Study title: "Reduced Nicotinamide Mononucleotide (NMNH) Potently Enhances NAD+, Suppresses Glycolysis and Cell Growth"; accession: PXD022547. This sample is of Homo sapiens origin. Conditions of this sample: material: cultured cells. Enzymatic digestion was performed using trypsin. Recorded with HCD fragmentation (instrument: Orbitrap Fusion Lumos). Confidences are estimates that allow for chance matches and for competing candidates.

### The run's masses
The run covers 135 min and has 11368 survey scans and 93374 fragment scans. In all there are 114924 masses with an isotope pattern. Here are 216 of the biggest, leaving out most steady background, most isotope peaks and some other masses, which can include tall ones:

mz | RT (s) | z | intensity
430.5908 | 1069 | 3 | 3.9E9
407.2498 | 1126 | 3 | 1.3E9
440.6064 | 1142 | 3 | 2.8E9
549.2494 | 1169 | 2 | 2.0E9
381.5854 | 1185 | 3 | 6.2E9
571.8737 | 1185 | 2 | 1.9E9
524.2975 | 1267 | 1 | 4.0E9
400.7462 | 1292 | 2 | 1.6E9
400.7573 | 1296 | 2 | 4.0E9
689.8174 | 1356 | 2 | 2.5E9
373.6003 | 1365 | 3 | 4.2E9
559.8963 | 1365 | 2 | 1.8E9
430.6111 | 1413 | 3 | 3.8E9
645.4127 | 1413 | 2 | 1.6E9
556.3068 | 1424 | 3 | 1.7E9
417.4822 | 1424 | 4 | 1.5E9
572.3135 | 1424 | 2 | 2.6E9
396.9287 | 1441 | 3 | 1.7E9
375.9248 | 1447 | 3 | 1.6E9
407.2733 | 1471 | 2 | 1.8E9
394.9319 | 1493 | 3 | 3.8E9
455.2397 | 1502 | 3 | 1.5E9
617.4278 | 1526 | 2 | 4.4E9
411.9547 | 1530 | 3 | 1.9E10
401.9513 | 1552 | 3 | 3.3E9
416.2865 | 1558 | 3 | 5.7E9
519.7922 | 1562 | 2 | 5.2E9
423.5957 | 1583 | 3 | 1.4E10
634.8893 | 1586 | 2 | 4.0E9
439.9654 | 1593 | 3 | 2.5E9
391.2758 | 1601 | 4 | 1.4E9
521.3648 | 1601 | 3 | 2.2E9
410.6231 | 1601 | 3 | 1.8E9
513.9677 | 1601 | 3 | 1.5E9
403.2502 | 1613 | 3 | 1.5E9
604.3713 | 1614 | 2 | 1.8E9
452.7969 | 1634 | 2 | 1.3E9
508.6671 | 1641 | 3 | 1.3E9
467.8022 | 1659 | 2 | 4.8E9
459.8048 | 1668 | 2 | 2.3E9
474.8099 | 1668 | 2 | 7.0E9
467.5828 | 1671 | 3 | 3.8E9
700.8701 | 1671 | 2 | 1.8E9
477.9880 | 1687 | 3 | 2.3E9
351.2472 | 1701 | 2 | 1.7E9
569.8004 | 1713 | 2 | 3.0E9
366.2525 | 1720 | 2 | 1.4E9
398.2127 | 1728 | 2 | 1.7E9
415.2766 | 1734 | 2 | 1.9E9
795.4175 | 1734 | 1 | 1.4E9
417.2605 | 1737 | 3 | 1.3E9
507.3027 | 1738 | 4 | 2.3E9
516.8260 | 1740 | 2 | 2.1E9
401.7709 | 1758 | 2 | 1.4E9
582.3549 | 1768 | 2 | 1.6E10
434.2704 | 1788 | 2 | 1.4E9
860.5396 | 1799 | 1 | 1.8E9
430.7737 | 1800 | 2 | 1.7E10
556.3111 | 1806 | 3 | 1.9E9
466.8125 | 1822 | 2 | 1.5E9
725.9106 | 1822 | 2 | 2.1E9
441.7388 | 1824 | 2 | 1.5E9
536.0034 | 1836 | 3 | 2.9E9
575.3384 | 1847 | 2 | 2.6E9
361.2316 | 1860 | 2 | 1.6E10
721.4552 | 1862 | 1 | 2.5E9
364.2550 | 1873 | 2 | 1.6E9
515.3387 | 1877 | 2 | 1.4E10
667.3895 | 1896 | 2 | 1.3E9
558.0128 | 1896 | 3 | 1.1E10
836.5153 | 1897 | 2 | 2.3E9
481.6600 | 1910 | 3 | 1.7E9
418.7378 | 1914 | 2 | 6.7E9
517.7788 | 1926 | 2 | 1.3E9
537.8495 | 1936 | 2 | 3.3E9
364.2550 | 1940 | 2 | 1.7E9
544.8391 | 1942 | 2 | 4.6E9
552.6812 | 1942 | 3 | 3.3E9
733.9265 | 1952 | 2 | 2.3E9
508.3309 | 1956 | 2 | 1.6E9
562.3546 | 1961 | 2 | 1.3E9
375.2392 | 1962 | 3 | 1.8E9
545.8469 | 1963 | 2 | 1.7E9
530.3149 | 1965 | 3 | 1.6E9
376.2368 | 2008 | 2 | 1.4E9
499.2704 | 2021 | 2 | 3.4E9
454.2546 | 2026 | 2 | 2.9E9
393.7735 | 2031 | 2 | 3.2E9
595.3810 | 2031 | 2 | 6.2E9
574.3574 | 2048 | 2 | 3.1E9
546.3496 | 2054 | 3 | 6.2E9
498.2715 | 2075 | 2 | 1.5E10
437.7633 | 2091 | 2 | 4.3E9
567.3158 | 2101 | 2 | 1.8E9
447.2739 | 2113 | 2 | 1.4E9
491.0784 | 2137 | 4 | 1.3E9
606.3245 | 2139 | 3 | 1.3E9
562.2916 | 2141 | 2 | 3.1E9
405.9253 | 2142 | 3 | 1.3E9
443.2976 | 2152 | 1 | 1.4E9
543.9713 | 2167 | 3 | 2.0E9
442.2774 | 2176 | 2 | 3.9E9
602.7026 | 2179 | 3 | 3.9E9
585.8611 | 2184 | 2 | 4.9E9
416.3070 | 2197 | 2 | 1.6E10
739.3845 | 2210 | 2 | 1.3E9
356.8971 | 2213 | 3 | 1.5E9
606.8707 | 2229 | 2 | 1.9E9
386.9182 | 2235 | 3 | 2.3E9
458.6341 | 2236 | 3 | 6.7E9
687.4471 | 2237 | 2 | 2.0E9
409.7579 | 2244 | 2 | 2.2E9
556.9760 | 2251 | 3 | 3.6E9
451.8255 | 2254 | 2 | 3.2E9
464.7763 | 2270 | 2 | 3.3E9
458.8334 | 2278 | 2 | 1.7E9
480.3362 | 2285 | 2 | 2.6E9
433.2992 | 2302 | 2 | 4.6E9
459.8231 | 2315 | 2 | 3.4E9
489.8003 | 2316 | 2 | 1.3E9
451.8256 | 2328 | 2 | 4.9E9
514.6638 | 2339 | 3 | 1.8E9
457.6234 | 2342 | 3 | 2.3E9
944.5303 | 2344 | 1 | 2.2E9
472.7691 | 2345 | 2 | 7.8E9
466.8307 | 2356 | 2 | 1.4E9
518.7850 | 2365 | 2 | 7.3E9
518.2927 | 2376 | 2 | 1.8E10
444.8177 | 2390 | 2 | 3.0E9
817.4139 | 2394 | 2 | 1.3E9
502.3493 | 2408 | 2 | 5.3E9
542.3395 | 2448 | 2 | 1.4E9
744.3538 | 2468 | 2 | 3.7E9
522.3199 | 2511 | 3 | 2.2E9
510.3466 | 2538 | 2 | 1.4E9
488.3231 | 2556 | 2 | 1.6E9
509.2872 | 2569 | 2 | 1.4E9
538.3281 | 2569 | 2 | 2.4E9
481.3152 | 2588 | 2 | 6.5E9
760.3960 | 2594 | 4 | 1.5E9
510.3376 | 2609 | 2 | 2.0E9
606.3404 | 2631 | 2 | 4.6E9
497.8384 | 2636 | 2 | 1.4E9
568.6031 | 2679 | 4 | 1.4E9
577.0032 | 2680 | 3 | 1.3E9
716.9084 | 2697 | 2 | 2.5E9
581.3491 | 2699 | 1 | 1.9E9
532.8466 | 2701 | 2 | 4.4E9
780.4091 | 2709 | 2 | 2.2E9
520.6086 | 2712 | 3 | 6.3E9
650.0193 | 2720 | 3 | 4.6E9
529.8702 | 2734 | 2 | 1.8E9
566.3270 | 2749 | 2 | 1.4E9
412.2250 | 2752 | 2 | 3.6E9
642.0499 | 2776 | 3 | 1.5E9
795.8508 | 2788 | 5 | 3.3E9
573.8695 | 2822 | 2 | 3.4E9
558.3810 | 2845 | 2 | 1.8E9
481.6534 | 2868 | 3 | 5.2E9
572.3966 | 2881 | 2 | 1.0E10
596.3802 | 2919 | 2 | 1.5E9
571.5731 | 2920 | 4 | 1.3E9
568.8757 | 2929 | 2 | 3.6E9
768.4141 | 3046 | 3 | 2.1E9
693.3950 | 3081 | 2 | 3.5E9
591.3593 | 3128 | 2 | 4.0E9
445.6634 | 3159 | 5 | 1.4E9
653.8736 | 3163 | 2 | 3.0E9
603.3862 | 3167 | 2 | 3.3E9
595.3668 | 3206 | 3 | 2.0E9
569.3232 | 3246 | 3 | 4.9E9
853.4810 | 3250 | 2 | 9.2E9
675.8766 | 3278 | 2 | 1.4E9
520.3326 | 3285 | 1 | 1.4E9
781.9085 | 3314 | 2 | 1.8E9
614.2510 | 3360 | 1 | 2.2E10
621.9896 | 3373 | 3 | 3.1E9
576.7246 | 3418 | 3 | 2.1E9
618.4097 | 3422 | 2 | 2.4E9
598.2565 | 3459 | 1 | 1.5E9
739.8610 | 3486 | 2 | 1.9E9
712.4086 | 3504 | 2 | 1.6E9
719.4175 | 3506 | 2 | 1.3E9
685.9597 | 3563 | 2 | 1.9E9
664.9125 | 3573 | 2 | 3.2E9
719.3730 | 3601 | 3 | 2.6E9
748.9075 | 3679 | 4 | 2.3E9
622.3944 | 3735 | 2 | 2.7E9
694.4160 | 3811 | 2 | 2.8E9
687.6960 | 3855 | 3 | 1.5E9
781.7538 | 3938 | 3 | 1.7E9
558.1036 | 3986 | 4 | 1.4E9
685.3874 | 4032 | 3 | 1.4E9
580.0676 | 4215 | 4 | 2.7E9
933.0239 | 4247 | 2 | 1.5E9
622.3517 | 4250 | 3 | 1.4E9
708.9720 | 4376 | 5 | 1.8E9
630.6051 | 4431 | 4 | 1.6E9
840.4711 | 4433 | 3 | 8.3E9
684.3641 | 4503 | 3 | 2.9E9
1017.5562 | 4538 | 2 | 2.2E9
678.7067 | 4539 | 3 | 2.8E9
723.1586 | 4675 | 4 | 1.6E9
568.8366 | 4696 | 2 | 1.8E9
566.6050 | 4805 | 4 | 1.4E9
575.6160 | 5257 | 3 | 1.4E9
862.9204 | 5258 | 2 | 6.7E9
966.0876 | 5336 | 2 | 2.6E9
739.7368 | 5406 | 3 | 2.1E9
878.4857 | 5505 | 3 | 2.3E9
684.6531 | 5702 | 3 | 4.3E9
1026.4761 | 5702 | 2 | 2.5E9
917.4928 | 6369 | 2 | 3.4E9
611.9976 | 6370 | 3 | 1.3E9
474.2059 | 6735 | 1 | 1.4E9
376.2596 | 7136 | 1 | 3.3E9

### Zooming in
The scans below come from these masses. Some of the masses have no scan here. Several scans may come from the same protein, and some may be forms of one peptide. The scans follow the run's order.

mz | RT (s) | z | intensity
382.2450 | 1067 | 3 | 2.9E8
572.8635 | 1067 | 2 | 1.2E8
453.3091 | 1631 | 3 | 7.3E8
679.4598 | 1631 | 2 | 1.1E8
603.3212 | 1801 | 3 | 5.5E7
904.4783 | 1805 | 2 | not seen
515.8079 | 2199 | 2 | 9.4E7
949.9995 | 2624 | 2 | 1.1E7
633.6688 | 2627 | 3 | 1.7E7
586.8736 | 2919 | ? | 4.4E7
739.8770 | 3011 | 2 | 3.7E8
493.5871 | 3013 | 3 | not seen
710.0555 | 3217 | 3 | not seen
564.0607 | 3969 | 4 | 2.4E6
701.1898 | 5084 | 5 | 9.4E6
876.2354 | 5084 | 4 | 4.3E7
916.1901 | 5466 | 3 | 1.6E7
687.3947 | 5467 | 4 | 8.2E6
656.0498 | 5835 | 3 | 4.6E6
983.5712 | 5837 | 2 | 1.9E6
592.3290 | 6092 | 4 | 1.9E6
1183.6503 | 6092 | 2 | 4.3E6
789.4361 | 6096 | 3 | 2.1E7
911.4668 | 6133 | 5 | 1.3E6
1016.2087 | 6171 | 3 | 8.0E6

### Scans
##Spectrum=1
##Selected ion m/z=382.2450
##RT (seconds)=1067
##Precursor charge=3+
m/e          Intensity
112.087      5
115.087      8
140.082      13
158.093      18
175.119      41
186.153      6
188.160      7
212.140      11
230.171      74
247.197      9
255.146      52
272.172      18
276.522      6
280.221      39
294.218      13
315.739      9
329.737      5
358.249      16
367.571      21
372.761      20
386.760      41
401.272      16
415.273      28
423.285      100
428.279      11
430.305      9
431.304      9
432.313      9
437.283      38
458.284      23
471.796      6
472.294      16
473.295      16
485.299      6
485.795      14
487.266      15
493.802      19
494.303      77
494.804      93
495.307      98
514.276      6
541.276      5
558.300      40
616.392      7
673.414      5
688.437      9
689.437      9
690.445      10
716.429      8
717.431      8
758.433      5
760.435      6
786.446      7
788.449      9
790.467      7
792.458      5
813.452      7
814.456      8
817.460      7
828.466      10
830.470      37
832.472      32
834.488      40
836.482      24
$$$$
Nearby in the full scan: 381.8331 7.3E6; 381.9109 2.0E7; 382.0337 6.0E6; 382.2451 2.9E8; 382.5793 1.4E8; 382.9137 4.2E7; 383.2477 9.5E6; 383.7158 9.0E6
Interpretation: (tmt)-K(tmt)AGGTPR
Match confidence: very strong
Fragment annotation:
175.119,y1 +R
272.172,y2 +P
487.266,y5 +GGT
558.300,y6 +A
294.218,b1²⁺ +(tmt)-K(tmt)
329.737,b2²⁺ +A
358.249,b3²⁺ +G
386.760,b4²⁺ +G
437.283,b5²⁺ +T
158.093,y1-NH3
255.146,y2-NH3
541.276,y6-NH3
428.279,b5-H2O²⁺
112.087,immonium R-NH3
230.171,tag ion

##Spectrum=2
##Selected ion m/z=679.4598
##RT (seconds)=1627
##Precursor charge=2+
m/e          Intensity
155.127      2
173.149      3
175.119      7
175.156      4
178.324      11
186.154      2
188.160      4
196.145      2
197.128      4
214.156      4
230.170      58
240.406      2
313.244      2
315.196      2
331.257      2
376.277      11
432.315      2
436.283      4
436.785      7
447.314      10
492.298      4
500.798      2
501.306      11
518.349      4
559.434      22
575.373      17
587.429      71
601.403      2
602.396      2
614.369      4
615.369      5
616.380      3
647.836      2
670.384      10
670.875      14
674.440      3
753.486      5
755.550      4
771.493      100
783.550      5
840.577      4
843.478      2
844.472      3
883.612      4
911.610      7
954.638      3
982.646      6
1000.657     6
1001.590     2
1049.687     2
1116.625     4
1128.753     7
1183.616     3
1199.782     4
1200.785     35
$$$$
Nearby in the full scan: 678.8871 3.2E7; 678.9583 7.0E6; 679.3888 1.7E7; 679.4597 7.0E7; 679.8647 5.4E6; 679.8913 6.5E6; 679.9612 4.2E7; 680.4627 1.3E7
Interpretation: (tmt)-K(tmt)PVGAAK(tmt)
Match confidence: very strong
Fragment annotation:
376.277,y1 +K(tmt)
447.314,y2 +A
518.349,y3 +A
575.373,y4 +G
674.440,y5 +V
771.493,y6 +P
587.429,b1 +(tmt)-K(tmt)
783.550,b3 +PV
840.577,b4 +G
911.610,b5 +A
982.646,b6 +A
559.434,a1
755.550,a3
883.612,a5
197.128,int(PV)
230.170,tag ion

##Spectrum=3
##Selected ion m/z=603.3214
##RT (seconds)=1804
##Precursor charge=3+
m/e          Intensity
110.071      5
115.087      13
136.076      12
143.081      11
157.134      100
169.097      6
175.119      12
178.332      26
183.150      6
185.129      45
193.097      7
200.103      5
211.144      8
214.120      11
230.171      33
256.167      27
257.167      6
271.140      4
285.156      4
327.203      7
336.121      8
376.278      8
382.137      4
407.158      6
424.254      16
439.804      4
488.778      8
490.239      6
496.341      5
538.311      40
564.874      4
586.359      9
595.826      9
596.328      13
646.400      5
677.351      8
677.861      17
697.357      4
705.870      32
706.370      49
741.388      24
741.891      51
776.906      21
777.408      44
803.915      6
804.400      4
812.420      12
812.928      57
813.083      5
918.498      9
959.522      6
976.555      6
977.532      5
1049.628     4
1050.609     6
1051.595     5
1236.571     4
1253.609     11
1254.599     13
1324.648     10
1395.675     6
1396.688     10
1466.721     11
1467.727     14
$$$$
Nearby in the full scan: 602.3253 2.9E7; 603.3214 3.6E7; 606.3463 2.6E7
Interpretation: ALAAAGYDVEK(tmt)NNSR
Match confidence: very strong
Fragment annotation:
175.119,y1 +R
490.239,y4 +NNS
424.254,y5²⁺ +K(tmt)
976.555,y6 +E
488.778,y6²⁺
538.311,y7²⁺ +V
595.826,y8²⁺ +D
677.351,y9²⁺ +Y
705.870,y10²⁺ +G
741.388,y11²⁺ +A
776.906,y12²⁺ +A
812.420,y13²⁺ +A
185.129,b2 +AL
256.167,b3 +A
327.203,b4 +A
959.522,y6-NH3
697.357,y10-NH3²⁺
803.915,y13-NH3²⁺
157.134,a2
115.087,int(AA-CO)
143.081,int(AA)
200.103,int(AAG)
214.120,int(AAA)
271.140,int(AAAG)
336.121,int(GYD)
407.158,int(AGYD)
586.359,int(K(tmt)NN)
136.076,immonium Y
230.171,tag ion
596.328,y8²⁺ 13C
706.370,y10²⁺ 13C

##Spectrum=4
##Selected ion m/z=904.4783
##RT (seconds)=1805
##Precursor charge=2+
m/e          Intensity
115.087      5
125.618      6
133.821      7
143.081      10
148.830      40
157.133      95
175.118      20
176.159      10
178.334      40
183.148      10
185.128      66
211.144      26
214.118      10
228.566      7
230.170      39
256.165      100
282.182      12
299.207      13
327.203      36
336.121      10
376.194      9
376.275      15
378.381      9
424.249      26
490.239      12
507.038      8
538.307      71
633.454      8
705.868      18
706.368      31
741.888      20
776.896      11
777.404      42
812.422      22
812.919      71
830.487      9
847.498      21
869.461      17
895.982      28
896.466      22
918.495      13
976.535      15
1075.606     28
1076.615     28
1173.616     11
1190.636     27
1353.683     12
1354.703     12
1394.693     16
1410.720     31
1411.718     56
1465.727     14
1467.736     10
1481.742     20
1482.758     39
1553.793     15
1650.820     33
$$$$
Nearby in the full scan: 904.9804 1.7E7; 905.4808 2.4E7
Same neutral mass as scan 3, in a different charge state and at about the same time. Shared peaks include scan 3's b4, y1, y4, y6, y7²⁺, y10²⁺, y12²⁺ and y13²⁺.
Interpretation: ALAAAGYDVEK(tmt)NNSR
Match confidence: very strong
Fragment annotation:
175.118,y1 +R
376.194,y3 +NS
490.239,y4 +N
847.498,y5 +K(tmt)
976.535,y6 +E
1075.606,y7 +V
538.307,y7²⁺
1190.636,y8 +D
1353.683,y9 +Y
1410.720,y10 +G
705.868,y10²⁺
1481.742,y11 +A
776.896,y12²⁺ +A
812.422,y13²⁺ +A
185.128,b2 +AL
256.165,b3 +A
327.203,b4 +A
1173.616,y8-NH3
157.133,a2
299.207,a4
895.982,prec-NH3²⁺
115.087,int(AA-CO)
143.081,int(AA)
214.118,int(AAA)
336.121,int(GYD)
230.170,tag ion
1076.615,y7 13C

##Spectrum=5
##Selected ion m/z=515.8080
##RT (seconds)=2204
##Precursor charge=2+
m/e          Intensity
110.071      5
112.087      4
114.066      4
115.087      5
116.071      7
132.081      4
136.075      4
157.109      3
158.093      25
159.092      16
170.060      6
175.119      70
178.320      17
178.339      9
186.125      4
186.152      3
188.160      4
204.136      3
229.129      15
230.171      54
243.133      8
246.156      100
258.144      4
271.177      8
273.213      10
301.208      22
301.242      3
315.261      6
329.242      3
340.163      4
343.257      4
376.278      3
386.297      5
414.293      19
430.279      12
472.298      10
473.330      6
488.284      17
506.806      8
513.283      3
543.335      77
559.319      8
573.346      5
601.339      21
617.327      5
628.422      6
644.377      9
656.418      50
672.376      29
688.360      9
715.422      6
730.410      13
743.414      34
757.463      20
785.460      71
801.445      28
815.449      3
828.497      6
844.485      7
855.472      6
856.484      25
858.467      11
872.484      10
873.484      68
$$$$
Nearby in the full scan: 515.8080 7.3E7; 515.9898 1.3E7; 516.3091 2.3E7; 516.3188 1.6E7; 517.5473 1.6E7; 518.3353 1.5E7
Interpretation: (tmt)-ALELEAR
Match confidence: strong
Fragment annotation:
175.119,y1 +R
246.156,y2 +A
488.284,y4 +LE
617.327,y5 +E
730.410,y6 +L
301.208,b1 +(tmt)-A
414.293,b2 +L
543.335,b3 +E
656.418,b4 +L
785.460,b5 +E
157.109,y1-H2O
158.093,y1-NH3
229.129,y2-NH3
273.213,a1
386.297,a2
628.422,a4
757.463,a5
506.806,prec-H2O²⁺
243.133,int(LE)
112.087,immonium R-NH3
230.171,tag ion

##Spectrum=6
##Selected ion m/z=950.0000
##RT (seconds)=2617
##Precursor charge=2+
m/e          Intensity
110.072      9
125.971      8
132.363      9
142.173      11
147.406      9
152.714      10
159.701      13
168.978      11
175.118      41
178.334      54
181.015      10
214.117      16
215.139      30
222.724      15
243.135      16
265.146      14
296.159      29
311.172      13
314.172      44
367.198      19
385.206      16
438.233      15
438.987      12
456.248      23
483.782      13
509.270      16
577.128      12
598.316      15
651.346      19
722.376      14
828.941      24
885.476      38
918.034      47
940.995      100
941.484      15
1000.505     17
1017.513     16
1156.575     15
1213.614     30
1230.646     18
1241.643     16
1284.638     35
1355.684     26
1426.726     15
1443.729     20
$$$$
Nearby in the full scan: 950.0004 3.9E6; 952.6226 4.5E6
Interpretation: ELAAAAAAGGVSEEELVRR
Match confidence: very strong
Fragment annotation:
175.118,y1 +R
1017.513,y8
1230.646,y11 +GGV
651.346,y12²⁺ +A
1443.729,y14 +AA
722.376,y14²⁺
828.941,y17²⁺ +AAA
885.476,y18²⁺ +L
243.135,b2 +EL
314.172,b3 +A
385.206,b4 +A
456.248,b5 +A
598.316,b7 +AA
1000.505,y8-NH3
1156.575,y10-NH3
1213.614,y11-NH3
1284.638,y12-NH3
1355.684,y13-NH3
1426.726,y14-NH3
296.159,b3-H2O
367.198,b4-H2O
438.233,b5-H2O
509.270,b6-H2O
215.139,a2
940.995,prec-H2O²⁺
941.484,prec-NH3²⁺
214.117,int(AAA)

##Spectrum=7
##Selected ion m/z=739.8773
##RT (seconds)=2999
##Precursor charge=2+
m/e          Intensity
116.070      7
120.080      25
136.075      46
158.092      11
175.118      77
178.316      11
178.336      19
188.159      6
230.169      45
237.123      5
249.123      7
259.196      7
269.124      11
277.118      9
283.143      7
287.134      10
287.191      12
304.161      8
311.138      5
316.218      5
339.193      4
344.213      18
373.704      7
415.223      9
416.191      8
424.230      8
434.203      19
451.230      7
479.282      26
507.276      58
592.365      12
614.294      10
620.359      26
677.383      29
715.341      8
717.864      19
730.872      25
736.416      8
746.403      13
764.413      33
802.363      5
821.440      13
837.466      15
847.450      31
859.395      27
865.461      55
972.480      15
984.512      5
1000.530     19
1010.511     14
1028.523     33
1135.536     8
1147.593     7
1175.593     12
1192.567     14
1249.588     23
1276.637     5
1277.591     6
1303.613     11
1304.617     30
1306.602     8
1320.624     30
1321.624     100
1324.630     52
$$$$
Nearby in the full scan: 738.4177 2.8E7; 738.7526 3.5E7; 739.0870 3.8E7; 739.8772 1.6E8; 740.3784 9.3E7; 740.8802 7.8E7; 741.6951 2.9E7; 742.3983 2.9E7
Interpretation: (tmt)-GGYIGSTYFER
Match confidence: very strong
Fragment annotation:
175.118,y1 +R
304.161,y2 +E
451.230,y3 +F
614.294,y4 +Y
715.341,y5 +T
802.363,y6 +S
859.395,y7 +G
972.480,y8 +I
1135.536,y9 +Y
1192.567,y10 +G
287.191,b1 +(tmt)-G
344.213,b2 +G
507.276,b3 +Y
620.359,b4 +I
677.383,b5 +G
764.413,b6 +S
865.461,b7 +T
1028.523,b8 +Y
1175.593,b9 +F
1304.617,b10 +E
158.092,y1-NH3
287.134,y2-NH3
434.203,y3-NH3
746.403,b6-H2O
847.450,b7-H2O
1010.511,b8-H2O
259.196,a1
316.218,a2
479.282,a3
592.365,a4
736.416,a6
837.466,a7
1000.530,a8
1147.593,a9
1276.637,a10
730.872,prec-H2O²⁺
249.123,int(FE-CO)
277.118,int(FE)
283.143,int(YF-CO)
311.138,int(YF)
120.080,immonium F
136.075,immonium Y
230.169,tag ion

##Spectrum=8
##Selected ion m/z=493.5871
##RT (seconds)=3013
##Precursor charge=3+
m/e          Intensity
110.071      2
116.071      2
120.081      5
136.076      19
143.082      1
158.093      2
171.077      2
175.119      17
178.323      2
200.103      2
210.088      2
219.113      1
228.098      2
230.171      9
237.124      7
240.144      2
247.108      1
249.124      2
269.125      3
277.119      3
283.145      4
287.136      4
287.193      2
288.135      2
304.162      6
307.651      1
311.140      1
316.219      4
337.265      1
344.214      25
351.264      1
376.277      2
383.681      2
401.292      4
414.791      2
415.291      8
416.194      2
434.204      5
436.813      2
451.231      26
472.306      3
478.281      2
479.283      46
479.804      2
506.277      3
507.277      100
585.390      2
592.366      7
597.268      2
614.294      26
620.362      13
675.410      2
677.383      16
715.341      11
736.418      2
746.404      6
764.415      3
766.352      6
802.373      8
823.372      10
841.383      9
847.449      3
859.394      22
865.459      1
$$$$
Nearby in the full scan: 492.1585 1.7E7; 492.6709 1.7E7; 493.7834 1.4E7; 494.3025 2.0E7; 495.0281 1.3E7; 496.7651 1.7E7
Same neutral mass as scan 7, at another charge and at about the same time. The peaks in common include that scan's b7, y1, y2, y3, y4, y5, y6 and y7.
Interpretation: (tmt)-GGYIGSTYFER
Match confidence: very strong
Fragment annotation:
175.119,y1 +R
304.162,y2 +E
451.231,y3 +F
614.294,y4 +Y
307.651,y4²⁺
715.341,y5 +T
802.373,y6 +S
859.394,y7 +G
287.193,b1 +(tmt)-G
344.214,b2 +G
507.277,b3 +Y
620.362,b4 +I
677.383,b5 +G
764.415,b6 +S
865.459,b7 +T
158.093,y1-NH3
287.136,y2-NH3
434.204,y3-NH3
597.268,y4-NH3
841.383,y7-H2O
746.404,b6-H2O
847.449,b7-H2O
316.219,a2
479.283,a3
592.366,a4
736.418,a6
249.124,int(FE-CO)
277.119,int(FE)
283.145,int(YF-CO)
311.140,int(YF)
120.081,immonium F
136.076,immonium Y
230.171,tag ion

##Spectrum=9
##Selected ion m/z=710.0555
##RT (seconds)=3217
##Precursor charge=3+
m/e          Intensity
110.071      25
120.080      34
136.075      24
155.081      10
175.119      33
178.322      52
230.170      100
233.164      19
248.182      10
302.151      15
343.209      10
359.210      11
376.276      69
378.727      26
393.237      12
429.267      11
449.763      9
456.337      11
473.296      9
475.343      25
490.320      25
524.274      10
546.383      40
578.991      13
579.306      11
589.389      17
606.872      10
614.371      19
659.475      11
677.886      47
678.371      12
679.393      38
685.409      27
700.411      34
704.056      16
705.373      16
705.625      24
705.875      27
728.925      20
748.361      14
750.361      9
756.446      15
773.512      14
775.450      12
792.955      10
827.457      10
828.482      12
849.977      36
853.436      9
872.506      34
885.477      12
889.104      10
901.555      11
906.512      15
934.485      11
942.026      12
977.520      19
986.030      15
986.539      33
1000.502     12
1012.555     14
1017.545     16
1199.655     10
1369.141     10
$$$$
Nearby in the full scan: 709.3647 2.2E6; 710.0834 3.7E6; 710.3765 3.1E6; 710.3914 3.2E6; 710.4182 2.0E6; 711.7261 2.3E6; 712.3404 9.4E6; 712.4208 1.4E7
Compared with scan 6, the neutral mass is about 229.16 Da heavier. The peaks in common include that scan's y1 and y18²⁺. Moved by the same mass: scan 6's b4 to 614.371, b5 to 685.409.
Interpretation: (tmt)-ELAAAAAAGGVSEEELVRR
Match confidence: strong
Fragment annotation:
175.119,y1 +R
1017.545,y8
885.477,y18²⁺
359.210,b1 +(tmt)-E
614.371,b4 +LAA
685.409,b5 +A
756.446,b6 +A
1012.555,b10
977.520,b18²⁺
1000.502,y8-NH3
704.056,prec-H2O³⁺
230.170,tag ion

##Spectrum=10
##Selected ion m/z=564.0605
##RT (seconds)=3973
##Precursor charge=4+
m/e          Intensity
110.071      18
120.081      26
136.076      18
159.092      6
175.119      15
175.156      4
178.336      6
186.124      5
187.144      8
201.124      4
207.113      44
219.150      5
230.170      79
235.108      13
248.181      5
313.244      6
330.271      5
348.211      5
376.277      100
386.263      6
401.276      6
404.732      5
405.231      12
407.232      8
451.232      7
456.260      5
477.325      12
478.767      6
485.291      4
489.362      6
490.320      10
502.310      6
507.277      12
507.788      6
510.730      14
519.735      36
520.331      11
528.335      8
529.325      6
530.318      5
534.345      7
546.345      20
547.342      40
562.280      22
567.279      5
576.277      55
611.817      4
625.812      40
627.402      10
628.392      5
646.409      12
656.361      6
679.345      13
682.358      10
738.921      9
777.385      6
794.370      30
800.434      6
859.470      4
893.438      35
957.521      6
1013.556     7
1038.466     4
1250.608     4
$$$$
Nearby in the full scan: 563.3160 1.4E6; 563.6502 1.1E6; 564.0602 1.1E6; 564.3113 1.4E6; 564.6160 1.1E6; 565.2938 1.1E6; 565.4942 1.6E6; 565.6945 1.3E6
Interpretation: ELRDHADSNIVIMLVGNK(tmt)
Match confidence: strong
Fragment annotation:
376.277,y1 +K(tmt)
490.320,y2 +N
547.342,y3 +G
646.409,y4 +V
502.310,y7²⁺ +IML
1038.466,b9
519.735,b9²⁺
576.277,b10²⁺ +I
1250.608,b11 +V
625.812,b11²⁺
682.358,b12²⁺ +I
530.318,y3-NH3
510.730,b9-H2O²⁺
110.071,immonium H
230.170,tag ion

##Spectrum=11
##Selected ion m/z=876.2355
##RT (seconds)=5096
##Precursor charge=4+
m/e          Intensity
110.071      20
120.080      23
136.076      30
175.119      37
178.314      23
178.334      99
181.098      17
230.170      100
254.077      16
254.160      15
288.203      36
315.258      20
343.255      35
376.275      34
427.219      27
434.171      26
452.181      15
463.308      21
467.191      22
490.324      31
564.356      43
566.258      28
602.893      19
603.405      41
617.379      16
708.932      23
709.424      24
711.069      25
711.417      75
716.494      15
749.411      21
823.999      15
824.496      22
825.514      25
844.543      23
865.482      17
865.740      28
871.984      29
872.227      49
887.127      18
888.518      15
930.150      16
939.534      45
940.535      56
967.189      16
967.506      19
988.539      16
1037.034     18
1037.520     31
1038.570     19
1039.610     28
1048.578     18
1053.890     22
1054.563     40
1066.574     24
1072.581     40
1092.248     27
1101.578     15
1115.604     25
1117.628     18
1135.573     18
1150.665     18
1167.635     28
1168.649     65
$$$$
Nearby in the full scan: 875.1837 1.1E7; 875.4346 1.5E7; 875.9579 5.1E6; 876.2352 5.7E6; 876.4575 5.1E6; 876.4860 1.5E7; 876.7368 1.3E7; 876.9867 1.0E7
Interpretation: (tmt)-LFILQGPEEDREAESELTVTQLK(tmt)ELR
Match confidence: strong
Fragment annotation:
175.119,y1 +R
288.203,y2 +L
711.069,y16³⁺
749.411,y17³⁺ +D
967.189,y23³⁺
1053.890,y25³⁺ +FI
343.255,b1 +(tmt)-L
490.324,b2 +F
603.405,b3 +I
716.494,b4 +L
844.543,b5 +Q
1037.034,b16²⁺
1135.573,b18-NH3²⁺
315.258,a1
871.984,prec-NH3⁴⁺
120.080,immonium F
230.170,tag ion
872.227,prec-NH3⁴⁺ 13C

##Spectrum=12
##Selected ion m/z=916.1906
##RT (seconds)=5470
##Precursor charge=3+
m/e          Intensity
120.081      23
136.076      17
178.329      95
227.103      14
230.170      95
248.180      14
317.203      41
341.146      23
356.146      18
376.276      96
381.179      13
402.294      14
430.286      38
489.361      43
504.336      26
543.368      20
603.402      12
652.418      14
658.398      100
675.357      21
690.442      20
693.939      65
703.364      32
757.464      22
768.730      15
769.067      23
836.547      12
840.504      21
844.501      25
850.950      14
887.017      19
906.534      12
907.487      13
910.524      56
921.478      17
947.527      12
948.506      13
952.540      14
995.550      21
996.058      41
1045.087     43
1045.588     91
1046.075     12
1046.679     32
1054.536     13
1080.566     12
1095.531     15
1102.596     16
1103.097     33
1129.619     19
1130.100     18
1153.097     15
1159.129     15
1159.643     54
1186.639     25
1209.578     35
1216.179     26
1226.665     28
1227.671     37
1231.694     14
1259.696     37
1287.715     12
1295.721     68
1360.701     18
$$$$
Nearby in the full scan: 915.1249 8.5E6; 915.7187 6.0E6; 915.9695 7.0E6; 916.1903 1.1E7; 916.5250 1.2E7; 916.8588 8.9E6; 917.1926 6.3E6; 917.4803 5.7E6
Interpretation: (tmt)-SILDVSMGAQEPSRPLFSLIK(tmt)
Match confidence: very strong
Fragment annotation:
376.276,y1 +K(tmt)
489.361,y2 +I
836.547,y5 +FSL
1046.679,y7 +PL
693.939,y10²⁺ +PSR
995.550,y16²⁺
1045.087,y17²⁺ +V
1102.596,y18²⁺ +D
1159.129,y19²⁺ +L
317.203,b1 +(tmt)-S
430.286,b2 +I
543.368,b3 +L
658.398,b4 +D
757.464,b5 +V
844.501,b6 +S
1360.701,b11
850.950,b14²⁺ +PSR
1129.619,b19²⁺
402.294,a2
910.524,prec-NH3³⁺
120.081,immonium F
230.170,tag ion
996.058,y16²⁺ 13C
1045.588,y17²⁺ 13C
1103.097,y18²⁺ 13C

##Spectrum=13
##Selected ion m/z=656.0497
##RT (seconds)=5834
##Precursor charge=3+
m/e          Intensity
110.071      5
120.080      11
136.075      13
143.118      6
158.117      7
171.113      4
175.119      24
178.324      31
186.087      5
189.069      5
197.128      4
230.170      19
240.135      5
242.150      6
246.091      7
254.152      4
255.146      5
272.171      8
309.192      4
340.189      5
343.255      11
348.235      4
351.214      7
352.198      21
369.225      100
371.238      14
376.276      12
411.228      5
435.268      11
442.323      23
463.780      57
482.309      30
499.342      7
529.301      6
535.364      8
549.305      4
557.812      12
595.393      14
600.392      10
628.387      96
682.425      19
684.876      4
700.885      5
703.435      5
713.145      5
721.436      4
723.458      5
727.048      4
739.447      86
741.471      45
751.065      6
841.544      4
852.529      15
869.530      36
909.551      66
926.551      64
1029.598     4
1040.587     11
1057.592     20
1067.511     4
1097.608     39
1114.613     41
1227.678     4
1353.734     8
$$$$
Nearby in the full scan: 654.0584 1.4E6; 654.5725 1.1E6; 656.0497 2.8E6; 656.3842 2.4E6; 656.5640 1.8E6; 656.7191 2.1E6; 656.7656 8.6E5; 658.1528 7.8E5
Interpretation: (tmt)-LVGELQGMGLGSLLPPR
Match confidence: very strong
Fragment annotation:
175.119,y1 +R
272.171,y2 +P
369.225,y3 +P
482.309,y4 +L
595.393,y5 +L
682.425,y6 +S
739.447,y7 +G
852.529,y8 +L
909.551,y9 +G
1040.587,y10 +M
1097.608,y11 +G
549.305,y11²⁺
343.255,b1 +(tmt)-L
442.323,b2 +V
499.342,b3 +G
628.387,b4 +E
741.471,b5 +L
869.530,b6 +Q
926.551,b7 +G
1057.592,b8 +M
1114.613,b9 +G
255.146,y2-NH3
351.214,y3-H2O
352.198,y3-NH3
721.436,y7-H2O
723.458,b5-H2O
1353.734,b12-H2O
600.392,a4
1029.598,a8
143.118,int(GL-CO)
171.113,int(GL)
186.087,int(QG)
189.069,int(GM)
242.150,int(LQ)
246.091,int(GMG)
230.170,tag ion

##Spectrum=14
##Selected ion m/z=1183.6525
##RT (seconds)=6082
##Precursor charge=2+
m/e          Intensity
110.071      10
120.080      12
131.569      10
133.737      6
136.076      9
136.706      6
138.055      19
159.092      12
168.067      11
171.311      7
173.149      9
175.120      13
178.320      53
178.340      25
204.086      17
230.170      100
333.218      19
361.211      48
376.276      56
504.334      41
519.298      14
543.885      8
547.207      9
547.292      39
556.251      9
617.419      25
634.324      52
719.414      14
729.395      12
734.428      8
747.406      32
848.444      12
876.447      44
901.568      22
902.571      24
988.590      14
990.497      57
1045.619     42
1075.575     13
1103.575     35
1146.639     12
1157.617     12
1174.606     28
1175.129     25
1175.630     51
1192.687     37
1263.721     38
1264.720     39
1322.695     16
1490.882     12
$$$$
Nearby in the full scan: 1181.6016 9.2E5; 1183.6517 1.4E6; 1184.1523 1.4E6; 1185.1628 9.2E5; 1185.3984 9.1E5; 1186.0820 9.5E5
Interpretation: (tmt)-MWSIENIAFGSGGGLLQK(tmt)
Match confidence: very strong
Fragment annotation:
376.276,y1 +K(tmt)
504.334,y2 +Q
617.419,y3 +L
901.568,y7
988.590,y8 +S
1045.619,y9 +G
1192.687,y10 +F
1263.721,y11 +A
361.211,b1 +(tmt)-M
547.292,b2 +W
634.324,b3 +S
747.406,b4 +I
876.447,b5 +E
990.497,b6 +N
1103.575,b7 +I
1174.606,b8 +A
729.395,b4-H2O
333.218,a1
519.298,a2
719.414,a4
1075.575,a7
1175.129,prec-NH3²⁺
120.080,immonium F
159.092,immonium W
230.170,tag ion
902.571,y7 13C
1175.630,prec-NH3²⁺ 13C
1264.720,y11 13C

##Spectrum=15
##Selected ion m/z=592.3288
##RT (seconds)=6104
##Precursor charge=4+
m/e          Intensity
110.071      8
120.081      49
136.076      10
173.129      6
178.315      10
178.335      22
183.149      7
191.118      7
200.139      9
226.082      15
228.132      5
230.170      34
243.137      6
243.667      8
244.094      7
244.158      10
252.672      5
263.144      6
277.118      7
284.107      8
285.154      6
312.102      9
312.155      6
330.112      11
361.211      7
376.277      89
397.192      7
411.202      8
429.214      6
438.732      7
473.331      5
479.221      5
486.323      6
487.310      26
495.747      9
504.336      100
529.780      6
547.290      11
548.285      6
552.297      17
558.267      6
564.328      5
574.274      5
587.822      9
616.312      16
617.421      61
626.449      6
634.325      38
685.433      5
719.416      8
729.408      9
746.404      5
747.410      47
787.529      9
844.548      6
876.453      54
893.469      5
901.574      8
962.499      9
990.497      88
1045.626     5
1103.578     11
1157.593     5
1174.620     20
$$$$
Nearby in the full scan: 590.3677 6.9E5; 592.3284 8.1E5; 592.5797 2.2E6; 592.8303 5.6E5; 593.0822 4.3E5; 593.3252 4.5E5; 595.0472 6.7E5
Same neutral mass as scan 14, in a different charge state and at about the same time. The peaks in common include scan 14's b6, b7, b8, y1, y2, y3, y7 and y9.
Interpretation: (tmt)-MWSIENIAFGSGGGLLQK(tmt)
Match confidence: very strong
Fragment annotation:
376.277,y1 +K(tmt)
504.336,y2 +Q
252.672,y2²⁺
617.421,y3 +L
787.529,y5 +GL
844.548,y6 +G
901.574,y7 +G
1045.626,y9 +GS
361.211,b1 +(tmt)-M
547.290,b2 +W
634.325,b3 +S
747.410,b4 +I
876.453,b5 +E
990.497,b6 +N
1103.578,b7 +I
1174.620,b8 +A
486.323,y2-H2O
487.310,y2-NH3
244.158,y2-NH3²⁺
616.312,b3-H2O
1157.593,b8-NH3
719.416,a4
962.499,a6
226.082,int(EN-H2O)
243.137,int(IE)
244.094,int(EN)
120.081,immonium F
230.170,tag ion

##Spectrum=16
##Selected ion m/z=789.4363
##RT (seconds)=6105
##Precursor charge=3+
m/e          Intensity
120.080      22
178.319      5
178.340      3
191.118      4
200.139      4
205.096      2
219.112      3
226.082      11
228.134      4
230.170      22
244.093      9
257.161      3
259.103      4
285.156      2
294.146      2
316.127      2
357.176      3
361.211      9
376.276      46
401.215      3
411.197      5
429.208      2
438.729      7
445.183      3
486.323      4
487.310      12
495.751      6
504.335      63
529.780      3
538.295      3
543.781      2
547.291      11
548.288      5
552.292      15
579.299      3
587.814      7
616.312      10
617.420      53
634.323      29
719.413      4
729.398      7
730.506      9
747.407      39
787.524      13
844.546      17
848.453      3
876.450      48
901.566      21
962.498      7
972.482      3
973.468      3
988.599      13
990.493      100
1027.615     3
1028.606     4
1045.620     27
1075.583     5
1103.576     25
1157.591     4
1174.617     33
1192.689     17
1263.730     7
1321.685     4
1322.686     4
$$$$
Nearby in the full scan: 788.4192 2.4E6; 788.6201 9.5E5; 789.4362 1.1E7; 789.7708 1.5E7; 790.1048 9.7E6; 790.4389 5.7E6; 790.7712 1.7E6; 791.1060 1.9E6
Same neutral mass as scan 15, in a different charge state and at about the same time. Recurring here: scan 15's b8, y1, y2, y3, y5, y6, y7 and y9.
Interpretation: (tmt)-MWSIENIAFGSGGGLLQK(tmt)
Match confidence: very strong
Fragment annotation:
376.276,y1 +K(tmt)
504.335,y2 +Q
617.420,y3 +L
730.506,y4 +L
787.524,y5 +G
844.546,y6 +G
901.566,y7 +G
988.599,y8 +S
1045.620,y9 +G
1192.689,y10 +F
1263.730,y11 +A
361.211,b1 +(tmt)-M
547.291,b2 +W
634.323,b3 +S
747.407,b4 +I
876.450,b5 +E
990.493,b6 +N
1103.576,b7 +I
1174.617,b8 +A
1321.685,b9 +F
486.323,y2-H2O
487.310,y2-NH3
1027.615,y9-H2O
616.312,b3-H2O
729.398,b4-H2O
972.482,b6-H2O
973.468,b6-NH3
1157.591,b8-NH3
719.413,a4
848.453,a5
962.498,a6
1075.583,a7
191.118,int(AF-CO)
200.139,int(NI-CO)
205.096,int(FG)
219.112,int(AF)
226.082,int(EN-H2O)
228.134,int(NI)
244.093,int(EN)
259.103,int(GSGG)
285.156,int(GGGL)
357.176,int(IEN)
120.080,immonium F
230.170,tag ion
1322.686,b9 13C

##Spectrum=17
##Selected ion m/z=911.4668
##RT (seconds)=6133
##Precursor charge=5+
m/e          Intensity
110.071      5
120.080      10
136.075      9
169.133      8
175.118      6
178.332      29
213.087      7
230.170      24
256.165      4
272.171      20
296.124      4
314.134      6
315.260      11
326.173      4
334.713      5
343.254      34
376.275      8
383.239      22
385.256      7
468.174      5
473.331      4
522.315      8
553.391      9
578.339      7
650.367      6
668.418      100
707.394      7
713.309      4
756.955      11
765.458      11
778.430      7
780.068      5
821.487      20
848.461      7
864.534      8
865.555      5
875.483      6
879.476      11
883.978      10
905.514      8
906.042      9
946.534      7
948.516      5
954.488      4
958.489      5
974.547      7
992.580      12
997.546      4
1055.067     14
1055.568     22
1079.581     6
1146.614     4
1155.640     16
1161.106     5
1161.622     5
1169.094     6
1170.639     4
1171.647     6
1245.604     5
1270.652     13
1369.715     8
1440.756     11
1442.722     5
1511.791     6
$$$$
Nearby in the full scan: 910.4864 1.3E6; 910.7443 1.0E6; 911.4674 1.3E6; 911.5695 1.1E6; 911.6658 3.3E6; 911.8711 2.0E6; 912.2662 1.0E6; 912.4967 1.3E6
Interpretation: no peptide assigned

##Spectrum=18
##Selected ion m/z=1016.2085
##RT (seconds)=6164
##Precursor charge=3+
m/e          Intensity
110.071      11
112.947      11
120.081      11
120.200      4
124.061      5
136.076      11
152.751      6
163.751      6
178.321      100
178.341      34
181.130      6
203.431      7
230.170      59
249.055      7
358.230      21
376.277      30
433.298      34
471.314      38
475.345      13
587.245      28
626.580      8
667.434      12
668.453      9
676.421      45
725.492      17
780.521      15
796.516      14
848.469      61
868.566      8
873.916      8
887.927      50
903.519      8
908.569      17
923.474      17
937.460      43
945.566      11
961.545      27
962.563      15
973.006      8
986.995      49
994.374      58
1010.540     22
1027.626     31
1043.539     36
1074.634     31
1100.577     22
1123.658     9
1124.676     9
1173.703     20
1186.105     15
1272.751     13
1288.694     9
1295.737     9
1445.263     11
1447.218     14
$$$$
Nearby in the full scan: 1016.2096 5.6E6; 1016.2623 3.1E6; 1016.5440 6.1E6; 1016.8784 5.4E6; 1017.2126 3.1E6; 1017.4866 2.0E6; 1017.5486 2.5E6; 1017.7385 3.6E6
Interpretation: (ac)-GTRDDEYDYLFK(tmt)VVLIGDSGVGK(tmt)
Match confidence: strong
Fragment annotation:
376.277,y1 +K(tmt)
433.298,y2 +G
676.421,y5 +SGV
848.469,y7 +GD
961.545,y8 +I
1074.634,y9 +L
1173.703,y10 +V
587.245,b5
994.374,b8 +EYD
887.927,b12²⁺
937.460,b13²⁺ +V
986.995,b14²⁺ +V
1043.539,b15²⁺ +L
1186.105,b18²⁺ +IGD
1010.540,prec-NH3³⁺
120.081,immonium F
136.076,immonium Y
230.170,tag ion

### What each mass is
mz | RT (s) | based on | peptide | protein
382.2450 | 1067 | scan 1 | (tmt)-K(tmt)AGGTPR | H1-2
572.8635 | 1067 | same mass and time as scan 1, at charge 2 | (tmt)-K(tmt)AGGTPR | H1-2
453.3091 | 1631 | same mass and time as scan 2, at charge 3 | (tmt)-K(tmt)PVGAAK(tmt) | H1-2
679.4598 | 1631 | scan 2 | (tmt)-K(tmt)PVGAAK(tmt) | H1-2
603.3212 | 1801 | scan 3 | ALAAAGYDVEK(tmt)NNSR | H1-2 (or a close relative)
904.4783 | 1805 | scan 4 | ALAAAGYDVEK(tmt)NNSR | H1-2 (or a close relative)
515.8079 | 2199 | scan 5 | (tmt)-ALELEAR | TNFAIP2
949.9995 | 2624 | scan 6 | ELAAAAAAGGVSEEELVRR | TNFAIP2
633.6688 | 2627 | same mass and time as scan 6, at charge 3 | ELAAAAAAGGVSEEELVRR | TNFAIP2
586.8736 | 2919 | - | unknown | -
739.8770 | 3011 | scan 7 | (tmt)-GGYIGSTYFER | UBE2M
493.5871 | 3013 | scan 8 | (tmt)-GGYIGSTYFER | UBE2M
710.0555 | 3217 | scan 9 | (tmt)-ELAAAAAAGGVSEEELVRR | TNFAIP2
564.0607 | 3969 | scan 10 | ELRDHADSNIVIMLVGNK(tmt) | RAB11B (or a close relative)
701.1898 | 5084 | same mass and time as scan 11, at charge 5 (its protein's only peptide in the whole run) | (tmt)-LFILQGPEEDREAESELTVTQLK(tmt)ELR | SLC4A1AP (rests on one peptide)
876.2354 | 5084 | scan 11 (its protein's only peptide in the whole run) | (tmt)-LFILQGPEEDREAESELTVTQLK(tmt)ELR | SLC4A1AP (rests on one peptide)
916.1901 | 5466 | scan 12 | (tmt)-SILDVSMGAQEPSRPLFSLIK(tmt) | TNFAIP2
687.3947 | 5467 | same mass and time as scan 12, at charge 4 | (tmt)-SILDVSMGAQEPSRPLFSLIK(tmt) | TNFAIP2
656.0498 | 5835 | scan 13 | (tmt)-LVGELQGMGLGSLLPPR | TNFAIP2
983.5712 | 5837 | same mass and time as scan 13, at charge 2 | (tmt)-LVGELQGMGLGSLLPPR | TNFAIP2
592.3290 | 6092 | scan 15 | (tmt)-MWSIENIAFGSGGGLLQK(tmt) | NAMPT
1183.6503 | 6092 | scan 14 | (tmt)-MWSIENIAFGSGGGLLQK(tmt) | NAMPT
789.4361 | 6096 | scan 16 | (tmt)-MWSIENIAFGSGGGLLQK(tmt) | NAMPT
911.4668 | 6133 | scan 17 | unknown | -
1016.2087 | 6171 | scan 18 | (ac)-GTRDDEYDYLFK(tmt)VVLIGDSGVGK(tmt) | RAB11B (or a close relative)

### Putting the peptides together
- Scans 1, 2, 3 and 4: 3 peptides of Histone H1.2 (H1-2, P16403). These scans cover residues 27-33, 65-79 and 130-136 of its 213 residues. 1 of the peptides could also come from a close relative.
- Scans 5, 6, 9, 12 and 13: 4 peptides of Tumor necrosis factor alpha-induced protein 2 (TNFAIP2, Q03169). These scans cover residues 103-121, 295-311, 335-341 and 632-652 of its 654 residues.
- Scans 10 and 18: 2 peptides of Ras-related protein Rab-11B (RAB11B, Q15907). These scans cover residues 2-24 and 108-125 of its 218 residues. Each could also come from a close relative.